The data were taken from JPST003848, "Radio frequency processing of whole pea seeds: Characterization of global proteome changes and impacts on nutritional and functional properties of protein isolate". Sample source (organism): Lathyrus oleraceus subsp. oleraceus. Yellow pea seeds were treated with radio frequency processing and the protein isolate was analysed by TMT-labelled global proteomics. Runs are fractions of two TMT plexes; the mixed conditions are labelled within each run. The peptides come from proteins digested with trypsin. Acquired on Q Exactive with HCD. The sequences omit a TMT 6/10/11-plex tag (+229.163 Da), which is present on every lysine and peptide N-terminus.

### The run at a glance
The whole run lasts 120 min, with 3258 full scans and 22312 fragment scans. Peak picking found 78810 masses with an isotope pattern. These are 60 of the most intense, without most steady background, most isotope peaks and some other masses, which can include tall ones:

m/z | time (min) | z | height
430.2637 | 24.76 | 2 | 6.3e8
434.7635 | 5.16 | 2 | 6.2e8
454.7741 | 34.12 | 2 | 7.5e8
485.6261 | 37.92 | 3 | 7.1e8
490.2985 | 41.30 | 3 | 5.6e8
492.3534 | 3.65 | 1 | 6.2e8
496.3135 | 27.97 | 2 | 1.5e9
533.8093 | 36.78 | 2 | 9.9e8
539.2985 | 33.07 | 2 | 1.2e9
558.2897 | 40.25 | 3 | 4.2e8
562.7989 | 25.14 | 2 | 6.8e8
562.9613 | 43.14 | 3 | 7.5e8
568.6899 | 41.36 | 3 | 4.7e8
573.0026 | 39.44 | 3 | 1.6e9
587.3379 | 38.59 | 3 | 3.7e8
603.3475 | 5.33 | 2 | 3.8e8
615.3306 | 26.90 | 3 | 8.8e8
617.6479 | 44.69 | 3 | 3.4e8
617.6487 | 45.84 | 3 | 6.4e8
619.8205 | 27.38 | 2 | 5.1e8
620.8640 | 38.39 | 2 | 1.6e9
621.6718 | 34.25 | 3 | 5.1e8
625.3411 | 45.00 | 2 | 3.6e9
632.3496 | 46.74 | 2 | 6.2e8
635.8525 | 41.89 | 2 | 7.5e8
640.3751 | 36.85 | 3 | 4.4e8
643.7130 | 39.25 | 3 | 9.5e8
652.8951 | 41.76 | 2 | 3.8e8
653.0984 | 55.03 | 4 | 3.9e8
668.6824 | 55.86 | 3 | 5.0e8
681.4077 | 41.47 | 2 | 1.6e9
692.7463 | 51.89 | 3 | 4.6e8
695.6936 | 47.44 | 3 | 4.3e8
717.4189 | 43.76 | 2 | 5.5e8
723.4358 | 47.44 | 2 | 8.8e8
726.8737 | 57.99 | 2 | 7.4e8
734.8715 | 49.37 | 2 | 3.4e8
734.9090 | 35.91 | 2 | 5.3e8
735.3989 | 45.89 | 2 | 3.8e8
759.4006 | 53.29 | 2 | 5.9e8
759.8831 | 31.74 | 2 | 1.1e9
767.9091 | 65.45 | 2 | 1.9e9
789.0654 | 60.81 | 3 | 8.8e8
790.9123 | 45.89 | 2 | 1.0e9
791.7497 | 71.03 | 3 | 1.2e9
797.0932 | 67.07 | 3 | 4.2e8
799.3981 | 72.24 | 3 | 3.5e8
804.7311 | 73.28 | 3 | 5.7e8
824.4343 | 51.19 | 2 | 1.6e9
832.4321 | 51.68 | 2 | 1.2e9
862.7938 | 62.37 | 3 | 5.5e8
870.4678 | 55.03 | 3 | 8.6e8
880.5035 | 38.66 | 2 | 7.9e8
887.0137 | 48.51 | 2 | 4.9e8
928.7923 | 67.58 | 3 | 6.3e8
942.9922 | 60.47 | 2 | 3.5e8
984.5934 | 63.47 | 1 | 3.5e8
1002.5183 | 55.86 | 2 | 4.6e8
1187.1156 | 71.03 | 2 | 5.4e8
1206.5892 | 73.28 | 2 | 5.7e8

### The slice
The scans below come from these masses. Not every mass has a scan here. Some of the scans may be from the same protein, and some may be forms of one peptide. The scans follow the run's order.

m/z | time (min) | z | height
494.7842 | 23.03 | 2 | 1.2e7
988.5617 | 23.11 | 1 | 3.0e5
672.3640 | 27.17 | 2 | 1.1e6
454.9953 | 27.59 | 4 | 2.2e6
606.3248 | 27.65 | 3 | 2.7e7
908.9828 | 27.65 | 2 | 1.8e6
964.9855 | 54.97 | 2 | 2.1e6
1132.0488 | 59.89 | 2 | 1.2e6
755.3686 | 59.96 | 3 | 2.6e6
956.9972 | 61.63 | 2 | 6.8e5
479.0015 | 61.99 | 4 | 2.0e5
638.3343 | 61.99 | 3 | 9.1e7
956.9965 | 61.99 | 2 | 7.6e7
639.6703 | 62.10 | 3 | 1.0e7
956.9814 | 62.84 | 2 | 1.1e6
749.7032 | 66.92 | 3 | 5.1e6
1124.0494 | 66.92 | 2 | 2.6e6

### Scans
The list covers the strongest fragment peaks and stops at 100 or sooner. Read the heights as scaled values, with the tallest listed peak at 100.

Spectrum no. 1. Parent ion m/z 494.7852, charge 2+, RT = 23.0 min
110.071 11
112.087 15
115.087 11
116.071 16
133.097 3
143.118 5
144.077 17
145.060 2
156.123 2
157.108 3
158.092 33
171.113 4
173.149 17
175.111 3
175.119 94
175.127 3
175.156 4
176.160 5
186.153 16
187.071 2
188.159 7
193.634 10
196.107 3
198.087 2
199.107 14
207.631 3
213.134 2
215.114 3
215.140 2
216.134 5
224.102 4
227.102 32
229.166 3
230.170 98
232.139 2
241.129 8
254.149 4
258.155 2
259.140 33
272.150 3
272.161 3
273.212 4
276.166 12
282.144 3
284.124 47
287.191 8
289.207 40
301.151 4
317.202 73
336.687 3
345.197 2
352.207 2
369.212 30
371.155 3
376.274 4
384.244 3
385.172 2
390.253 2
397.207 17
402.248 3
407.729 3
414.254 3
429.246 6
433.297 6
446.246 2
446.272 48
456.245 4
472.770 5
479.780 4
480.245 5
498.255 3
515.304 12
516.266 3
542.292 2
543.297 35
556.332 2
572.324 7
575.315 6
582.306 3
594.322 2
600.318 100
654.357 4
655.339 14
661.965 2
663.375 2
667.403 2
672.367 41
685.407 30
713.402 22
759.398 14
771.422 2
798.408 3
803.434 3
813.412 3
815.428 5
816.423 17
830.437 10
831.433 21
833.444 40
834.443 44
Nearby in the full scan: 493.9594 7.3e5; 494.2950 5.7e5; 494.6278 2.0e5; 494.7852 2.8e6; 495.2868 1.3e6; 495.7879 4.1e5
Peak assignments:
m/z 175.119: y1
m/z 276.166: y2
m/z 446.272: y4
m/z 575.315: y5
m/z 672.367: y6
m/z 336.687: y6++
m/z 317.202: b1
m/z 414.254: b2
m/z 543.297: b3
m/z 600.318: b4
m/z 713.402: b5
m/z 157.108: y1-H2O
m/z 158.092: y1-NH3
m/z 258.155: y2-H2O
m/z 259.140: y2-NH3
m/z 429.246: y4-NH3
m/z 654.357: y6-H2O
m/z 655.339: y6-NH3
m/z 582.306: b4-H2O
m/z 289.207: a1
m/z 515.304: a3
m/z 572.324: a4
m/z 685.407: a5
m/z 143.118: internal GI-CO
m/z 171.113: internal GI
m/z 187.071: internal EG
m/z 199.107: internal PE-CO
m/z 215.140: internal IT
m/z 227.102: internal PE
m/z 254.149: internal GIT-H2O
m/z 272.161: internal GIT
m/z 284.124: internal PEG
m/z 397.207: internal PEGI
m/z 498.255: internal PEGIT
m/z 112.087: imm(R-NH3)
m/z 230.170: whole tag
Putative IDs:
#1 SPEGITR	very high, 99%
Source protein: Dienelactone hydrolase domain-containing protein (KIW84_075466, A0A9D4VWR4)

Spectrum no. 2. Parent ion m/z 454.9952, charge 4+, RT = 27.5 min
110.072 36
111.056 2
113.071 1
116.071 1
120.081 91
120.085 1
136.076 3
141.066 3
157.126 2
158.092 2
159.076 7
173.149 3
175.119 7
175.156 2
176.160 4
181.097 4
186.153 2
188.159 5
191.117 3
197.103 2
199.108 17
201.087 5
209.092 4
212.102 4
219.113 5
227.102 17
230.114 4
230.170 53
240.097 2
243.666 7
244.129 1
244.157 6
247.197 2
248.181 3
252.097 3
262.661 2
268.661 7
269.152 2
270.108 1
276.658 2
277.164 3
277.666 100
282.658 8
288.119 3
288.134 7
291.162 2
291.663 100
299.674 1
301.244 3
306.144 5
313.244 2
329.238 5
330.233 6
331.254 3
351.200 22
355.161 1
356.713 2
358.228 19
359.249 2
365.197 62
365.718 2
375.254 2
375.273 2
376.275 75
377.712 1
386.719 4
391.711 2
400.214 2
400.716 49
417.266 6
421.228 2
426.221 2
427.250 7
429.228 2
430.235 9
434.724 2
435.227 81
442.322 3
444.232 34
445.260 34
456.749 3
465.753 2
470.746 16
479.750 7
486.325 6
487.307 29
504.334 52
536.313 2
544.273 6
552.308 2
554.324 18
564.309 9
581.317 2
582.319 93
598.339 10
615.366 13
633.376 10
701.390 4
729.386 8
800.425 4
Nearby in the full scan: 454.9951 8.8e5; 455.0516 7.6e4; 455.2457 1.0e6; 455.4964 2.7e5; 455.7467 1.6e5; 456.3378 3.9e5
Peak assignments:
m/z 376.275: y1
m/z 504.334: y2
m/z 633.376: y3
m/z 365.718: y4++
m/z 430.235: y5++
m/z 465.753: y6++
m/z 358.228: b1
m/z 445.260: b2
m/z 582.319: b3
m/z 291.663: b3++
m/z 729.386: b4
m/z 365.197: b4++
m/z 800.425: b5
m/z 400.716: b5++
m/z 444.232: b6++
m/z 479.750: b7++
m/z 544.273: b8++
m/z 359.249: y1-NH3
m/z 486.325: y2-H2O
m/z 487.307: y2-NH3
m/z 244.157: y2-NH3++
m/z 615.366: y3-H2O
m/z 356.713: y4-H2O++
m/z 456.749: y6-H2O++
m/z 427.250: b2-H2O
m/z 564.309: b3-H2O
m/z 282.658: b3-H2O++
m/z 391.711: b5-H2O++
m/z 435.227: b6-H2O++
m/z 470.746: b7-H2O++
m/z 330.233: a1
m/z 417.266: a2
m/z 554.324: a3
m/z 701.390: a4
m/z 141.066: internal AS-H2O
m/z 159.076: internal AS
m/z 191.117: internal FA-CO
m/z 199.108: internal EP-CO
m/z 201.087: internal AE
m/z 209.092: internal EP-H2O
m/z 212.102: internal ASA-H2O
m/z 219.113: internal FA
m/z 227.102: internal EP
m/z 230.114: internal ASA
m/z 270.108: internal SAE-H2O
m/z 288.119: internal SAE
m/z 288.134: internal FAS-H2O
m/z 306.144: internal FAS
m/z 355.161: internal PEQ
m/z 110.072: imm(H)
m/z 120.081: imm(F)
m/z 230.170: whole tag
Putative IDs:
#1 QSHFASAEPEQK	very high, 99%
Source protein: Convicilin (CVCA, P13915)

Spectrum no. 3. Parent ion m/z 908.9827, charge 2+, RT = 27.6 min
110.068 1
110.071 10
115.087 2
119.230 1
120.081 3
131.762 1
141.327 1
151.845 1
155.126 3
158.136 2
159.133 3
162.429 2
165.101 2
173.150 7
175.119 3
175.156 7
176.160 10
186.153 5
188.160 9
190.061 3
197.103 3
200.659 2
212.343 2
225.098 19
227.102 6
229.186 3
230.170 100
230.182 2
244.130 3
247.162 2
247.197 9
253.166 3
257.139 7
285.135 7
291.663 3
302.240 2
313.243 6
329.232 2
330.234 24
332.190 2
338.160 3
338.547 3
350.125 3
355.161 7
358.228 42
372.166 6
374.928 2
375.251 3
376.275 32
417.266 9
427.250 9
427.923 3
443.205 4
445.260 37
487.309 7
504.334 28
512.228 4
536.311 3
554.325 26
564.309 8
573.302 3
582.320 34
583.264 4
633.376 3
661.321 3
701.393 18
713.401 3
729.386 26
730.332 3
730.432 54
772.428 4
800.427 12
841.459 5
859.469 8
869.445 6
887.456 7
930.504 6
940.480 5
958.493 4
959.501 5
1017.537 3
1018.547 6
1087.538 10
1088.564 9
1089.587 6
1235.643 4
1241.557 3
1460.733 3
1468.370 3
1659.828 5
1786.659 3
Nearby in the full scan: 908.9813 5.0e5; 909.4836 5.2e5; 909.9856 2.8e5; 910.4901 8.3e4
Same neutral mass as scan 2, in a different charge state and at about the same time. The peaks in common include scan 2's b1, b2, b3, b4, b5, y1, y2 and y3.
Peak assignments:
m/z 376.275: y1
m/z 504.334: y2
m/z 633.376: y3
m/z 730.432: y4
m/z 859.469: y5
m/z 930.504: y6
m/z 1017.537: y7
m/z 1235.643: y9
m/z 358.228: b1
m/z 445.260: b2
m/z 582.320: b3
m/z 729.386: b4
m/z 800.427: b5
m/z 887.456: b6
m/z 958.493: b7
m/z 1087.538: b8
m/z 487.309: y2-NH3
m/z 713.401: y4-NH3
m/z 841.459: y5-H2O
m/z 427.250: b2-H2O
m/z 564.309: b3-H2O
m/z 869.445: b6-H2O
m/z 940.480: b7-H2O
m/z 330.234: a1
m/z 417.266: a2
m/z 554.325: a3
m/z 701.393: a4
m/z 772.428: a5
m/z 197.103: internal SH-CO
m/z 225.098: internal SH
m/z 227.102: internal EP
m/z 257.139: internal HF-CO
m/z 285.135: internal HF
m/z 355.161: internal PEQ
m/z 372.166: internal SHF
m/z 443.205: internal SHFA
m/z 110.071: imm(H)
m/z 120.081: imm(F)
m/z 230.170: whole tag
m/z 959.501: b7 isotope
Putative IDs:
#1 QSHFASAEPEQK	very high, 99%
Source protein: Convicilin (CVCA, P13915)

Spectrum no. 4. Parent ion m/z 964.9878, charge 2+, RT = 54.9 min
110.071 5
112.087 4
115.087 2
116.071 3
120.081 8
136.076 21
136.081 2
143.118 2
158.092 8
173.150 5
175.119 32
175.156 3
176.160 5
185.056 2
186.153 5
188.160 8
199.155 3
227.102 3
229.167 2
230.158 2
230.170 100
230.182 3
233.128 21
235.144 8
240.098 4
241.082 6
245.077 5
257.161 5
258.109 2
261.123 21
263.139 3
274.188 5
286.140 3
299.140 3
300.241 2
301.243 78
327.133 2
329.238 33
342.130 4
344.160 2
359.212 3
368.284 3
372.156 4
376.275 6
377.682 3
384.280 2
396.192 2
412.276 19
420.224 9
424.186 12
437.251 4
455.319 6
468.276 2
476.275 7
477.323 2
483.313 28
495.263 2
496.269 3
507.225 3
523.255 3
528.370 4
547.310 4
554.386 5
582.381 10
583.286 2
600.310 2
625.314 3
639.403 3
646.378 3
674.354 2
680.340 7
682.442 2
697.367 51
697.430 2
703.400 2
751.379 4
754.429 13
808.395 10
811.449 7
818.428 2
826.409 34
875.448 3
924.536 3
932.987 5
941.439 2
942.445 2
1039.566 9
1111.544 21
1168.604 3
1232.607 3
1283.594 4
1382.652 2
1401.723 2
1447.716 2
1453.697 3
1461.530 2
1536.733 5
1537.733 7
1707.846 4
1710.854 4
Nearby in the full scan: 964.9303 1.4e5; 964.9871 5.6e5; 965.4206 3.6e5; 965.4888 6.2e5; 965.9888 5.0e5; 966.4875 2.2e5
Peak assignments:
m/z 175.119: y1
m/z 274.188: y2
m/z 437.251: y3
m/z 600.310: y4
m/z 697.367: y5
m/z 826.409: y6
m/z 941.439: y7
m/z 1111.544: y9
m/z 1283.594: y11
m/z 1382.652: y12
m/z 1453.697: y13
m/z 329.238: b1
m/z 476.275: b2
m/z 547.310: b3
m/z 646.378: b4
m/z 703.400: b5
m/z 818.428: b6
m/z 875.448: b7
m/z 1232.607: b10
m/z 158.092: y1-NH3
m/z 257.161: y2-NH3
m/z 420.224: y3-NH3
m/z 583.286: y4-NH3
m/z 680.340: y5-NH3
m/z 808.395: y6-H2O
m/z 1536.733: y14-CH4SO
m/z 412.276: b2-CH4SO
m/z 483.313: b3-CH4SO
m/z 582.381: b4-CH4SO
m/z 639.403: b5-CH4SO
m/z 754.429: b6-CH4SO
m/z 811.449: b7-CH4SO
m/z 924.536: b8-CH4SO
m/z 1039.566: b9-CH4SO
m/z 1168.604: b10-CH4SO
m/z 301.243: a1
m/z 932.987: parent-CH4SO++
m/z 227.102: internal EP
m/z 233.128: internal PY-CO
m/z 235.144: internal YV-CO
m/z 245.077: internal DE
m/z 261.123: internal PY
m/z 263.139: internal YV
m/z 286.140: internal DGI
m/z 299.140: internal YY-CO
m/z 327.133: internal YY
m/z 342.130: internal DEP
m/z 424.186: internal PYY
m/z 523.255: internal PYYV
m/z 112.087: imm(R-NH3)
m/z 136.076: imm(Y)
m/z 230.170: whole tag
m/z 942.445: y7 isotope
m/z 1537.733: y14-CH4SO isotope
Putative IDs:
#1 VM(+15.99)AVGDGIDEPYYVR	very high, 99%
Source protein: Uncharacterized protein (KIW84_051073, A0A9D5ADD6)

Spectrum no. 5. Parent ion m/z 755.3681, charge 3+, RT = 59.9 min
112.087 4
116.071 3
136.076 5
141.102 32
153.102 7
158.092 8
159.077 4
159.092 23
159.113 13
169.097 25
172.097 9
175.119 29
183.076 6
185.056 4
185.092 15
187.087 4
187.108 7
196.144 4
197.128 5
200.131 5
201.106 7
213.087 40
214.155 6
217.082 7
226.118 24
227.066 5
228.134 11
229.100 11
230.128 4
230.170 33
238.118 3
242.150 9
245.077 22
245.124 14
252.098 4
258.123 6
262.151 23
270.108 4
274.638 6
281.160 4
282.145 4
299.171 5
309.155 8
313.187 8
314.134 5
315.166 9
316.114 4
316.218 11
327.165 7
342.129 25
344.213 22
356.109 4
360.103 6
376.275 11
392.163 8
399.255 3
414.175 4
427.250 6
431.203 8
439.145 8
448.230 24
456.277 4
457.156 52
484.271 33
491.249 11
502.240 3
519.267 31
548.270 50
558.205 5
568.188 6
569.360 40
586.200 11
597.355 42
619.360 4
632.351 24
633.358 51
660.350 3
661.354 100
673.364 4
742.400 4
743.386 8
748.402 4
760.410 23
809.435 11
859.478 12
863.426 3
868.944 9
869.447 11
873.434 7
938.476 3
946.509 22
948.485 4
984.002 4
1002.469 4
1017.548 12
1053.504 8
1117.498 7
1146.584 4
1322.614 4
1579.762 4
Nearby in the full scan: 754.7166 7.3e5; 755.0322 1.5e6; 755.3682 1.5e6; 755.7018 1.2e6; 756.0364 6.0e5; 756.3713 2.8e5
Peak assignments:
m/z 175.119: y1
m/z 262.151: y2
m/z 448.230: y3
m/z 519.267: y4
m/z 632.351: y5
m/z 760.410: y6
m/z 859.478: y7
m/z 946.509: y8
m/z 1017.548: y9
m/z 1146.584: y10
m/z 344.213: b1
m/z 491.249: b2
m/z 548.270: b3
m/z 661.354: b4
m/z 873.434: b6
m/z 1002.469: b7
m/z 1117.498: b8
m/z 158.092: y1-NH3
m/z 245.124: y2-NH3
m/z 431.203: y3-NH3
m/z 502.240: y4-NH3
m/z 742.400: y6-H2O
m/z 743.386: y6-NH3
m/z 427.250: b2-CH4SO
m/z 484.271: b3-CH4SO
m/z 597.355: b4-CH4SO
m/z 809.435: b6-CH4SO
m/z 938.476: b7-CH4SO
m/z 1053.504: b8-CH4SO
m/z 316.218: a1
m/z 633.358: a4
m/z 313.187: internal QLA
m/z 315.166: internal SVQ
m/z 316.114: internal DEA
m/z 342.129: internal PDE
m/z 360.103: internal DED
m/z 457.156: internal PDED
m/z 586.200: internal PDEDE
m/z 112.087: imm(R-NH3)
m/z 159.092: imm(W)
m/z 230.170: whole tag
Putative IDs:
#1 NM(+15.99)GLPDEDEASVQLAWSR at M+1	very high, 99%
Source protein: Dienelactone hydrolase domain-containing protein (KIW84_075466, A0A9D4VWR4)

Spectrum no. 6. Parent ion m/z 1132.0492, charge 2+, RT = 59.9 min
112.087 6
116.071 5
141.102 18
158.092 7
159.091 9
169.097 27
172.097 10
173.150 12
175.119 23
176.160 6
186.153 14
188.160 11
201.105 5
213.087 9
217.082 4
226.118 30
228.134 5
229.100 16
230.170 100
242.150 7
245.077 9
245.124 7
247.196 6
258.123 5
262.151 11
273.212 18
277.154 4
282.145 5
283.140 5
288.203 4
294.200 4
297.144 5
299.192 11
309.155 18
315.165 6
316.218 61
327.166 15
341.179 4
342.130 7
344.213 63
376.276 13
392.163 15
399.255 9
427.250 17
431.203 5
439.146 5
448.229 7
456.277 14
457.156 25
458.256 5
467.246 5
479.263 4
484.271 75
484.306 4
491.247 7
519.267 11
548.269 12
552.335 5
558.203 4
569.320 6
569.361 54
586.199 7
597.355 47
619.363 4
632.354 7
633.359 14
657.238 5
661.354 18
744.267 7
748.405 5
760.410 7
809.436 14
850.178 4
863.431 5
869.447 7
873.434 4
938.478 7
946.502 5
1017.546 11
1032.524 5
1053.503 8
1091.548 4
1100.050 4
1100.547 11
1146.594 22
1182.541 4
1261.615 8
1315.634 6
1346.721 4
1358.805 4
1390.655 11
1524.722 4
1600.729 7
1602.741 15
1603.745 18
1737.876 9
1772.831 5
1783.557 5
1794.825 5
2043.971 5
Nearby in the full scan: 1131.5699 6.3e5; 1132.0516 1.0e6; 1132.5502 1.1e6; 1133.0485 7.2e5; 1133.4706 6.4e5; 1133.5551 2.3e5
Peak assignments:
m/z 175.119: y1
m/z 262.151: y2
m/z 448.229: y3
m/z 519.267: y4
m/z 632.354: y5
m/z 760.410: y6
m/z 946.502: y8
m/z 1017.546: y9
m/z 1146.594: y10
m/z 1261.615: y11
m/z 1390.655: y12
m/z 1602.741: y14
m/z 1772.831: y16
m/z 344.213: b1
m/z 491.247: b2
m/z 548.269: b3
m/z 661.354: b4
m/z 873.434: b6
m/z 158.092: y1-NH3
m/z 245.124: y2-NH3
m/z 431.203: y3-NH3
m/z 427.250: b2-CH4SO
m/z 484.271: b3-CH4SO
m/z 597.355: b4-CH4SO
m/z 809.436: b6-CH4SO
m/z 938.478: b7-CH4SO
m/z 1053.503: b8-CH4SO
m/z 1182.541: b9-CH4SO
m/z 316.218: a1
m/z 633.359: a4
m/z 1100.050: parent-CH4SO++
m/z 315.165: internal SVQ
m/z 342.130: internal PDE
m/z 457.156: internal PDED
m/z 586.199: internal PDEDE
m/z 657.238: internal PDEDEA
m/z 112.087: imm(R-NH3)
m/z 159.091: imm(W)
m/z 230.170: whole tag
m/z 1100.547: parent-CH4SO++ isotope
m/z 1603.745: y14 isotope
Putative IDs:
#1 NM(+15.99)GLPDEDEASVQLAWSR	very high, 99%
Source protein: Dienelactone hydrolase domain-containing protein (KIW84_075466, A0A9D4VWR4)

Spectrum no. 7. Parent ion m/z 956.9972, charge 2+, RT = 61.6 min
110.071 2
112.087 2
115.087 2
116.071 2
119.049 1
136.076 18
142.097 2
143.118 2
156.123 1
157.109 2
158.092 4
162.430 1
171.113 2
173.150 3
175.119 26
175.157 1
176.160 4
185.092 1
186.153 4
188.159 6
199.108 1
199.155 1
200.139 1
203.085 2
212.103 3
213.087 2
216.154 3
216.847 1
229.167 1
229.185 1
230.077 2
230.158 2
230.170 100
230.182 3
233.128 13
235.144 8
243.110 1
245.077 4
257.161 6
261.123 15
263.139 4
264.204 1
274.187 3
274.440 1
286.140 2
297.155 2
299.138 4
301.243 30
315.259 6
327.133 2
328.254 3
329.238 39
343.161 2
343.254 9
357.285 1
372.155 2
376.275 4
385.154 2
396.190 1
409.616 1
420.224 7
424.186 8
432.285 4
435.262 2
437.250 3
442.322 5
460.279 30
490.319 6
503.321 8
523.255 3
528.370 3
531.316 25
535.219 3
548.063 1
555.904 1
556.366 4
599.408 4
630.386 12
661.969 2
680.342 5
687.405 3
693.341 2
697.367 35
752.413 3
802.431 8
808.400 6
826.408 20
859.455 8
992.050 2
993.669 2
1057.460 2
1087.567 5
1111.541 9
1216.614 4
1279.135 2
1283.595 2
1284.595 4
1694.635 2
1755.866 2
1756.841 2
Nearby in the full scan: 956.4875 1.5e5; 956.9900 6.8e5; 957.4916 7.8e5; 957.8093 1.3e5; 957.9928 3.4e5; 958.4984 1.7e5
Compared with scan 4, the neutral mass is about 15.98 Da lighter. Shared peaks include scan 4's b1, y1, y2, y3, y5, y6, y9 and y11. Moved by the same mass: that scan's b3 to 531.316, b4 to 630.386, b5 to 687.405, b6 to 802.431, b7 to 859.455.
Peak assignments:
m/z 175.119: y1
m/z 274.187: y2
m/z 437.250: y3
m/z 697.367: y5
m/z 826.408: y6
m/z 1111.541: y9
m/z 1283.595: y11
m/z 329.238: b1
m/z 460.279: b2
m/z 531.316: b3
m/z 630.386: b4
m/z 687.405: b5
m/z 802.431: b6
m/z 859.455: b7
m/z 1087.567: b9
m/z 1216.614: b10
m/z 157.109: y1-H2O
m/z 158.092: y1-NH3
m/z 257.161: y2-NH3
m/z 420.224: y3-NH3
m/z 680.342: y5-NH3
m/z 808.400: y6-H2O
m/z 301.243: a1
m/z 432.285: a2
m/z 503.321: a3
m/z 143.118: internal AV-CO
m/z 171.113: internal AV
m/z 203.085: internal MA
m/z 230.077: internal GDG
m/z 233.128: internal PY-CO
m/z 235.144: internal YV-CO
m/z 245.077: internal DE
m/z 261.123: internal PY
m/z 263.139: internal YV
m/z 286.140: internal DGI
m/z 299.138: internal YY-CO
m/z 327.133: internal YY
m/z 343.161: internal AVGD
m/z 424.186: internal PYY
m/z 523.255: internal PYYV
m/z 112.087: imm(R-NH3)
m/z 136.076: imm(Y)
m/z 230.170: whole tag
Putative IDs:
#1 VMAVGDGIDEPYYVR	high, 90%
Source protein: Uncharacterized protein (KIW84_051073, A0A9D5ADD6)

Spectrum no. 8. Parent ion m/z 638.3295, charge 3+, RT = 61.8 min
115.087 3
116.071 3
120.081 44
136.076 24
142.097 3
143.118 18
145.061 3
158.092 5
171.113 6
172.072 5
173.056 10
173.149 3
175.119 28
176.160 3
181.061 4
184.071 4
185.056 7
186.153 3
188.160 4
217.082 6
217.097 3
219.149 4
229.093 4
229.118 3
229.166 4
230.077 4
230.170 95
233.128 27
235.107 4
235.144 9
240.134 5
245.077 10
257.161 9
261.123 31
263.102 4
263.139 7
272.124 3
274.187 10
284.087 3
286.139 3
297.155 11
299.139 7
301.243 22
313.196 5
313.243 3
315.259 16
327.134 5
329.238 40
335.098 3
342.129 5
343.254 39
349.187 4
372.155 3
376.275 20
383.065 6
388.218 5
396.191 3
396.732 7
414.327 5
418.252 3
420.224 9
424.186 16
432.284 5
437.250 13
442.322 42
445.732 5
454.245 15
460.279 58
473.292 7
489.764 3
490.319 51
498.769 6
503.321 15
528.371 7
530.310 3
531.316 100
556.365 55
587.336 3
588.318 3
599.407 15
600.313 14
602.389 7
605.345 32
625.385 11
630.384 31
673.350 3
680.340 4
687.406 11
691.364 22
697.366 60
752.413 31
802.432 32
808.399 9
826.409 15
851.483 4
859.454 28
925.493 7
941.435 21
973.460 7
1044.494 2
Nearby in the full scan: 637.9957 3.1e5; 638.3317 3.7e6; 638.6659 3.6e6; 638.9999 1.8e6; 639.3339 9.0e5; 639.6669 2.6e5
The same neutral mass as scan 7, at another charge and at about the same time. The peaks in common include that scan's b5, b6, b7, y1, y2, y3, y5 and y6.
Peak assignments:
m/z 175.119: y1
m/z 274.187: y2
m/z 437.250: y3
m/z 600.313: y4
m/z 697.366: y5
m/z 349.187: y5++
m/z 826.409: y6
m/z 941.435: y7
m/z 329.238: b1
m/z 460.279: b2
m/z 531.316: b3
m/z 630.384: b4
m/z 687.406: b5
m/z 802.432: b6
m/z 859.454: b7
m/z 158.092: y1-NH3
m/z 257.161: y2-NH3
m/z 420.224: y3-NH3
m/z 680.340: y5-NH3
m/z 808.399: y6-H2O
m/z 301.243: a1
m/z 432.284: a2
m/z 503.321: a3
m/z 602.389: a4
m/z 143.118: internal AV-CO
m/z 145.061: internal GD-CO
m/z 171.113: internal AV
m/z 173.056: internal GD
m/z 217.082: internal DE-CO
m/z 229.118: internal ID
m/z 230.077: internal GDG
m/z 233.128: internal PY-CO
m/z 235.144: internal YV-CO
m/z 245.077: internal DE
m/z 261.123: internal PY
m/z 263.139: internal YV
m/z 272.124: internal VGD
m/z 286.139: internal DGI
m/z 299.139: internal YY-CO
m/z 327.134: internal YY
m/z 342.129: internal DEP
m/z 424.186: internal PYY
m/z 136.076: imm(Y)
m/z 230.170: whole tag
Putative IDs:
#1 VMAVGDGIDEPYYVR	very high, 99%
Source protein: Uncharacterized protein (KIW84_051073, A0A9D5ADD6)

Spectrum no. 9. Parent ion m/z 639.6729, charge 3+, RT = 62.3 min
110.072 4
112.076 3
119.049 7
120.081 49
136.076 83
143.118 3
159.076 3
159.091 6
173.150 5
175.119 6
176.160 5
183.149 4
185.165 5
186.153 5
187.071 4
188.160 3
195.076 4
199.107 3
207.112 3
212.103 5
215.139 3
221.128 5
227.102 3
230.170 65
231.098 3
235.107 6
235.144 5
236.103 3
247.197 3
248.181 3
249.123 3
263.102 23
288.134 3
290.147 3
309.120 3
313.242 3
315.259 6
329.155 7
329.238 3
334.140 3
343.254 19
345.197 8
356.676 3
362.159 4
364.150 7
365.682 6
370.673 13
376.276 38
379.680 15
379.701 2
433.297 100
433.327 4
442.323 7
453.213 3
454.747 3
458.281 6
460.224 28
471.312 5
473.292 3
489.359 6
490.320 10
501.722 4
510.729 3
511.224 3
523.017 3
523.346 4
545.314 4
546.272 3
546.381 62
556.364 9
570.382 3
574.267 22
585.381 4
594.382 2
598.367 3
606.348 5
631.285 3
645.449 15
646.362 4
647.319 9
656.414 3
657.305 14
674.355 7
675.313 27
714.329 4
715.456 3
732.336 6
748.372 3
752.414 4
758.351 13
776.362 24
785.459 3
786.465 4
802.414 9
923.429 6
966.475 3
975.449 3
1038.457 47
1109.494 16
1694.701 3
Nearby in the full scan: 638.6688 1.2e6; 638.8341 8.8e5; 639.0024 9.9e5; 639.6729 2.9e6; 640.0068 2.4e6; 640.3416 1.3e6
Peak assignments:
m/z 376.276: y1
m/z 433.297: y2
m/z 546.381: y3
m/z 645.449: y4
m/z 345.197: b1
m/z 460.224: b2
m/z 574.267: b3
m/z 675.313: b4
m/z 776.362: b5
m/z 923.429: b6
m/z 1038.457: b7
m/z 1109.494: b8
m/z 657.305: b4-H2O
m/z 758.351: b5-H2O
m/z 546.272: a3
m/z 647.319: a4
m/z 748.372: a5
m/z 159.076: internal DA-CO
m/z 187.071: internal DA
m/z 207.112: internal AY-CO
m/z 221.128: internal TF-CO
m/z 235.107: internal AY
m/z 249.123: internal TF
m/z 263.102: internal FD
m/z 334.140: internal FDA
m/z 364.150: internal TFD
m/z 120.081: imm(F)
m/z 136.076: imm(Y)
m/z 230.170: whole tag
Putative IDs:
#1 DDNTTFDAYVIGK	very high, 99%
Source protein: Dienelactone hydrolase domain-containing protein (KIW84_075466, A0A9D4VWR4)

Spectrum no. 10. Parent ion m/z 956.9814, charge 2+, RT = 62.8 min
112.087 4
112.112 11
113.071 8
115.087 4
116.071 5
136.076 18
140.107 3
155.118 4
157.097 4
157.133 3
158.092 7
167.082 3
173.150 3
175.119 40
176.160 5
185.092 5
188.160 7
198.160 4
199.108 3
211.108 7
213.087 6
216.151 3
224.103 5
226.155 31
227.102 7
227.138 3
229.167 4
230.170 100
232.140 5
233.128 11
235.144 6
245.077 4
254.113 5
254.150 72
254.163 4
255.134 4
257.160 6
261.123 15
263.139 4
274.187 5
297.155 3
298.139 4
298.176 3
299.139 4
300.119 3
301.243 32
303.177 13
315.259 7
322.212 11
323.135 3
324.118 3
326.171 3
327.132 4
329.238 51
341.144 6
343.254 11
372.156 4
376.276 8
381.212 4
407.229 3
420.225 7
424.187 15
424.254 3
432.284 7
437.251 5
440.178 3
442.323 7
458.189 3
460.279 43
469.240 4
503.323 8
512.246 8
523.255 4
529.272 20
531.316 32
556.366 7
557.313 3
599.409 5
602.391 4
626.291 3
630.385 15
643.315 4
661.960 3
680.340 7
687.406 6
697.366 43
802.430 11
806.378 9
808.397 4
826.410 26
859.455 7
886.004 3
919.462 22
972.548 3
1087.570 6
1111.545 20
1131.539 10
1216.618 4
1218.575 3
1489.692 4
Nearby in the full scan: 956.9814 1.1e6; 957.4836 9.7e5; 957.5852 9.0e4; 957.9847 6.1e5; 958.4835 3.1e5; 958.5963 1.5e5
Same neutral mass as scan 8, in a different charge state. Shared peaks include that scan's b5, b6, b7, y1, y2, y3, y5 and y6.
Peak assignments:
m/z 175.119: y1
m/z 274.187: y2
m/z 437.251: y3
m/z 697.366: y5
m/z 826.410: y6
m/z 1111.545: y9
m/z 329.238: b1
m/z 460.279: b2
m/z 531.316: b3
m/z 630.385: b4
m/z 687.406: b5
m/z 802.430: b6
m/z 859.455: b7
m/z 972.548: b8
m/z 1087.570: b9
m/z 1216.618: b10
m/z 158.092: y1-NH3
m/z 257.160: y2-NH3
m/z 420.225: y3-NH3
m/z 680.340: y5-NH3
m/z 808.397: y6-H2O
m/z 301.243: a1
m/z 432.284: a2
m/z 503.323: a3
m/z 602.391: a4
m/z 424.187: internal PYY
m/z 523.255: internal PYYV
m/z 112.087: imm(R-NH3)
m/z 136.076: imm(Y)
m/z 230.170: whole tag
Putative IDs:
#1 VMAVGDGIDEPYYVR	high, 90%
Source protein: Uncharacterized protein (KIW84_051073, A0A9D5ADD6)

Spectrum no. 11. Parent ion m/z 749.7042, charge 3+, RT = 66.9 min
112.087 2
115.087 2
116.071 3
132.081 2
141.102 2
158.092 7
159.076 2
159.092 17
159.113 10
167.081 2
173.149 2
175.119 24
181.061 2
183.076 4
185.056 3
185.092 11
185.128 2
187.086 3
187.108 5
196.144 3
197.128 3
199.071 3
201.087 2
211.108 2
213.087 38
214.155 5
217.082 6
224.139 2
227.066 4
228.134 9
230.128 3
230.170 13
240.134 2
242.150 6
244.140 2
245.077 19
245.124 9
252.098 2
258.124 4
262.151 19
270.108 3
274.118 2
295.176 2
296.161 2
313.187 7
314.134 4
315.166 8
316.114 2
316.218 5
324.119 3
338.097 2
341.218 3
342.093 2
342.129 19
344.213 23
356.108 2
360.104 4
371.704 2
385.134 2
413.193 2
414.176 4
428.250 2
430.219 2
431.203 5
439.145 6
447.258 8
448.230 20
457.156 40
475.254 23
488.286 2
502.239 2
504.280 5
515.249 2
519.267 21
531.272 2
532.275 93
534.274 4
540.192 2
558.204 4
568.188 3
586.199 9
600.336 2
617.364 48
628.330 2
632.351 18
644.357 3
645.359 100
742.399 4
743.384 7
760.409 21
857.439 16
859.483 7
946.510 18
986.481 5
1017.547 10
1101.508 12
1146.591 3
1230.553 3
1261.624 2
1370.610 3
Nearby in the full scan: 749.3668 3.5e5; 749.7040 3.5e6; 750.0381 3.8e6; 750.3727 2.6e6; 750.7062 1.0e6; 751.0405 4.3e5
Against scan 6, this peptide measures about 15.99 Da lighter. The peaks in common include scan 6's y3, y4, y5, y6, y8, y9, y10 and y11. Shifted by that mass: scan 6's b2 to 475.254, b3 to 532.275, b4 to 645.359, b6 to 857.439.
Peak assignments:
m/z 175.119: y1
m/z 262.151: y2
m/z 448.230: y3
m/z 519.267: y4
m/z 632.351: y5
m/z 760.409: y6
m/z 859.483: y7
m/z 946.510: y8
m/z 1017.547: y9
m/z 1146.591: y10
m/z 1261.624: y11
m/z 344.213: b1
m/z 475.254: b2
m/z 532.275: b3
m/z 645.359: b4
m/z 857.439: b6
m/z 986.481: b7
m/z 1101.508: b8
m/z 1230.553: b9
m/z 158.092: y1-NH3
m/z 244.140: y2-H2O
m/z 245.124: y2-NH3
m/z 430.219: y3-H2O
m/z 431.203: y3-NH3
m/z 502.239: y4-NH3
m/z 743.384: y6-NH3
m/z 371.704: y6-H2O++
m/z 515.249: b3-NH3
m/z 628.330: b4-NH3
m/z 1370.610: b11-H2O
m/z 316.218: a1
m/z 447.258: a2
m/z 504.280: a3
m/z 617.364: a4
m/z 159.076: internal AS
m/z 159.113: internal SV-CO
m/z 183.076: internal EA-H2O
m/z 185.092: internal PD-CO
m/z 185.128: internal LA
m/z 187.108: internal SV
m/z 201.087: internal EA
m/z 213.087: internal PD
m/z 214.155: internal QL-CO
m/z 217.082: internal DE-CO
m/z 227.066: internal DE-H2O
m/z 228.134: internal VQ
m/z 230.128: internal AW-CO
m/z 242.150: internal QL
m/z 245.077: internal DE
m/z 258.124: internal AW
m/z 274.118: internal WS
m/z 313.187: internal QLA
m/z 315.166: internal SVQ
m/z 316.114: internal DEA
m/z 324.119: internal PDE-H2O
m/z 341.218: internal VQL
m/z 342.093: internal DED-H2O
m/z 342.129: internal PDE
m/z 360.104: internal DED
m/z 428.250: internal SVQL
m/z 457.156: internal PDED
m/z 586.199: internal PDEDE
m/z 112.087: imm(R-NH3)
m/z 159.092: imm(W)
m/z 230.170: whole tag
Putative IDs:
#1 NMGLPDEDEASVQLAWSR	very high, 99%
Source protein: Dienelactone hydrolase domain-containing protein (KIW84_075466, A0A9D4VWR4)

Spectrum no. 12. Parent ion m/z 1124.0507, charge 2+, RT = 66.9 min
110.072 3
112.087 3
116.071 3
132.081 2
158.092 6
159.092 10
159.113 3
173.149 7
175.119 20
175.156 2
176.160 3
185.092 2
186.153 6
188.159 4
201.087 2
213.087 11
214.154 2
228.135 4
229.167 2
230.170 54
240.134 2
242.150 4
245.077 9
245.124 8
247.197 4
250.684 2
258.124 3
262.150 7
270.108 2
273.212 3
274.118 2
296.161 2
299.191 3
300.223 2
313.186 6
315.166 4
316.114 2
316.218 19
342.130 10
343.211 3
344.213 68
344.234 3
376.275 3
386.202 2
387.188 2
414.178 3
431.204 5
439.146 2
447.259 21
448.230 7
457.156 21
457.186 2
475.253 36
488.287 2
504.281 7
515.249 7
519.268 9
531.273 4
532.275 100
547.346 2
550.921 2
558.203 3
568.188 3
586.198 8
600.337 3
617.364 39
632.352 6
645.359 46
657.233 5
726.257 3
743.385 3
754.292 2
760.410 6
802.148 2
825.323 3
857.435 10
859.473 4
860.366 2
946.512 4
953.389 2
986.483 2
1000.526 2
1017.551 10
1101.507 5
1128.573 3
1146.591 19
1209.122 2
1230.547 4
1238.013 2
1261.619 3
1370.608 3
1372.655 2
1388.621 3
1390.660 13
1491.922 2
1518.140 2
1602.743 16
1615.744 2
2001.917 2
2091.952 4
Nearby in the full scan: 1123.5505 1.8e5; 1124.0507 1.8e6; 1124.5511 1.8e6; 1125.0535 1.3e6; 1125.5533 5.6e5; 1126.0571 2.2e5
The same neutral mass as scan 11, at another charge and at about the same time. Shared peaks include scan 11's y4, y5, y6, y7, y8, y9, y10 and y11.
Peak assignments:
m/z 175.119: y1
m/z 262.150: y2
m/z 448.230: y3
m/z 519.268: y4
m/z 632.352: y5
m/z 760.410: y6
m/z 859.473: y7
m/z 946.512: y8
m/z 1017.551: y9
m/z 1146.591: y10
m/z 1261.619: y11
m/z 1390.660: y12
m/z 1602.743: y14
m/z 344.213: b1
m/z 475.253: b2
m/z 532.275: b3
m/z 645.359: b4
m/z 857.435: b6
m/z 986.483: b7
m/z 1101.507: b8
m/z 1230.547: b9
m/z 1388.621: b11
m/z 1615.744: b13
m/z 158.092: y1-NH3
m/z 245.124: y2-NH3
m/z 431.204: y3-NH3
m/z 743.385: y6-NH3
m/z 1000.526: y9-NH3
m/z 1128.573: y10-H2O
m/z 1372.655: y12-H2O
m/z 515.249: b3-NH3
m/z 1370.608: b11-H2O
m/z 316.218: a1
m/z 447.259: a2
m/z 504.281: a3
m/z 617.364: a4
m/z 185.092: internal PD-CO
m/z 201.087: internal EA
m/z 213.087: internal PD
m/z 214.154: internal QL-CO
m/z 228.135: internal VQ
m/z 242.150: internal QL
m/z 245.077: internal DE
m/z 258.124: internal AW
m/z 274.118: internal WS
m/z 313.186: internal QLA
m/z 315.166: internal SVQ
m/z 316.114: internal DEA
m/z 342.130: internal PDE
m/z 386.202: internal ASVQ
m/z 387.188: internal EASV
m/z 457.156: internal PDED
m/z 586.198: internal PDEDE
m/z 657.233: internal PDEDEA
m/z 112.087: imm(R-NH3)
m/z 159.092: imm(W)
m/z 230.170: whole tag
Putative IDs:
#1 NMGLPDEDEASVQLAWSR	very high, 99%
Source protein: Dienelactone hydrolase domain-containing protein (KIW84_075466, A0A9D4VWR4)

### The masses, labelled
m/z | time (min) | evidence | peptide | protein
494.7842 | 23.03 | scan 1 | SPEGITR | Dienelactone hydrolase domain-containing protein (A0A9D4VWR4)
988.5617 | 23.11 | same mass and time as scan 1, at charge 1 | SPEGITR | Dienelactone hydrolase domain-containing protein (A0A9D4VWR4)
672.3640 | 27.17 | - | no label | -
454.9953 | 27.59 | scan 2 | QSHFASAEPEQK | CVCA
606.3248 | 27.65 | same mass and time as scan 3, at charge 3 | QSHFASAEPEQK | CVCA
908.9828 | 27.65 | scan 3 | QSHFASAEPEQK | CVCA
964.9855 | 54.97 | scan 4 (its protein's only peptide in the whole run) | VM(+15.99)AVGDGIDEPYYVR | Uncharacterized protein (A0A9D5ADD6) (rests on one peptide)
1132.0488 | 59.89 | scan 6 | NM(+15.99)GLPDEDEASVQLAWSR | Dienelactone hydrolase domain-containing protein (A0A9D4VWR4)
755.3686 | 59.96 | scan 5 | NM(+15.99)GLPDEDEASVQLAWSR at M+1 | Dienelactone hydrolase domain-containing protein (A0A9D4VWR4)
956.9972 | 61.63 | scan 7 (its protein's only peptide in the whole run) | VMAVGDGIDEPYYVR | Uncharacterized protein (A0A9D5ADD6) (rests on one peptide)
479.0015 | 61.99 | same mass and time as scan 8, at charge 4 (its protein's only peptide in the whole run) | VMAVGDGIDEPYYVR | Uncharacterized protein (A0A9D5ADD6) (rests on one peptide)
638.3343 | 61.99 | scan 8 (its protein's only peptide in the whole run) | VMAVGDGIDEPYYVR | Uncharacterized protein (A0A9D5ADD6) (rests on one peptide)
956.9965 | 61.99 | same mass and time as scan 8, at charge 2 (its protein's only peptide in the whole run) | VMAVGDGIDEPYYVR | Uncharacterized protein (A0A9D5ADD6) (rests on one peptide)
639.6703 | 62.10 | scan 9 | DDNTTFDAYVIGK | Dienelactone hydrolase domain-containing protein (A0A9D4VWR4)
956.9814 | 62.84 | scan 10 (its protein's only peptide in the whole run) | VMAVGDGIDEPYYVR | Uncharacterized protein (A0A9D5ADD6) (rests on one peptide)
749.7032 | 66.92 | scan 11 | NMGLPDEDEASVQLAWSR | Dienelactone hydrolase domain-containing protein (A0A9D4VWR4)
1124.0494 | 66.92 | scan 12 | NMGLPDEDEASVQLAWSR | Dienelactone hydrolase domain-containing protein (A0A9D4VWR4)

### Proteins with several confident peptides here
- Scans 1, 5, 6, 9, 11 and 12: 3 peptides of Dienelactone hydrolase domain-containing protein (KIW84_075466, A0A9D4VWR4). These scans cover residues 47-59, 237-243 and 246-263 of its 274 residues.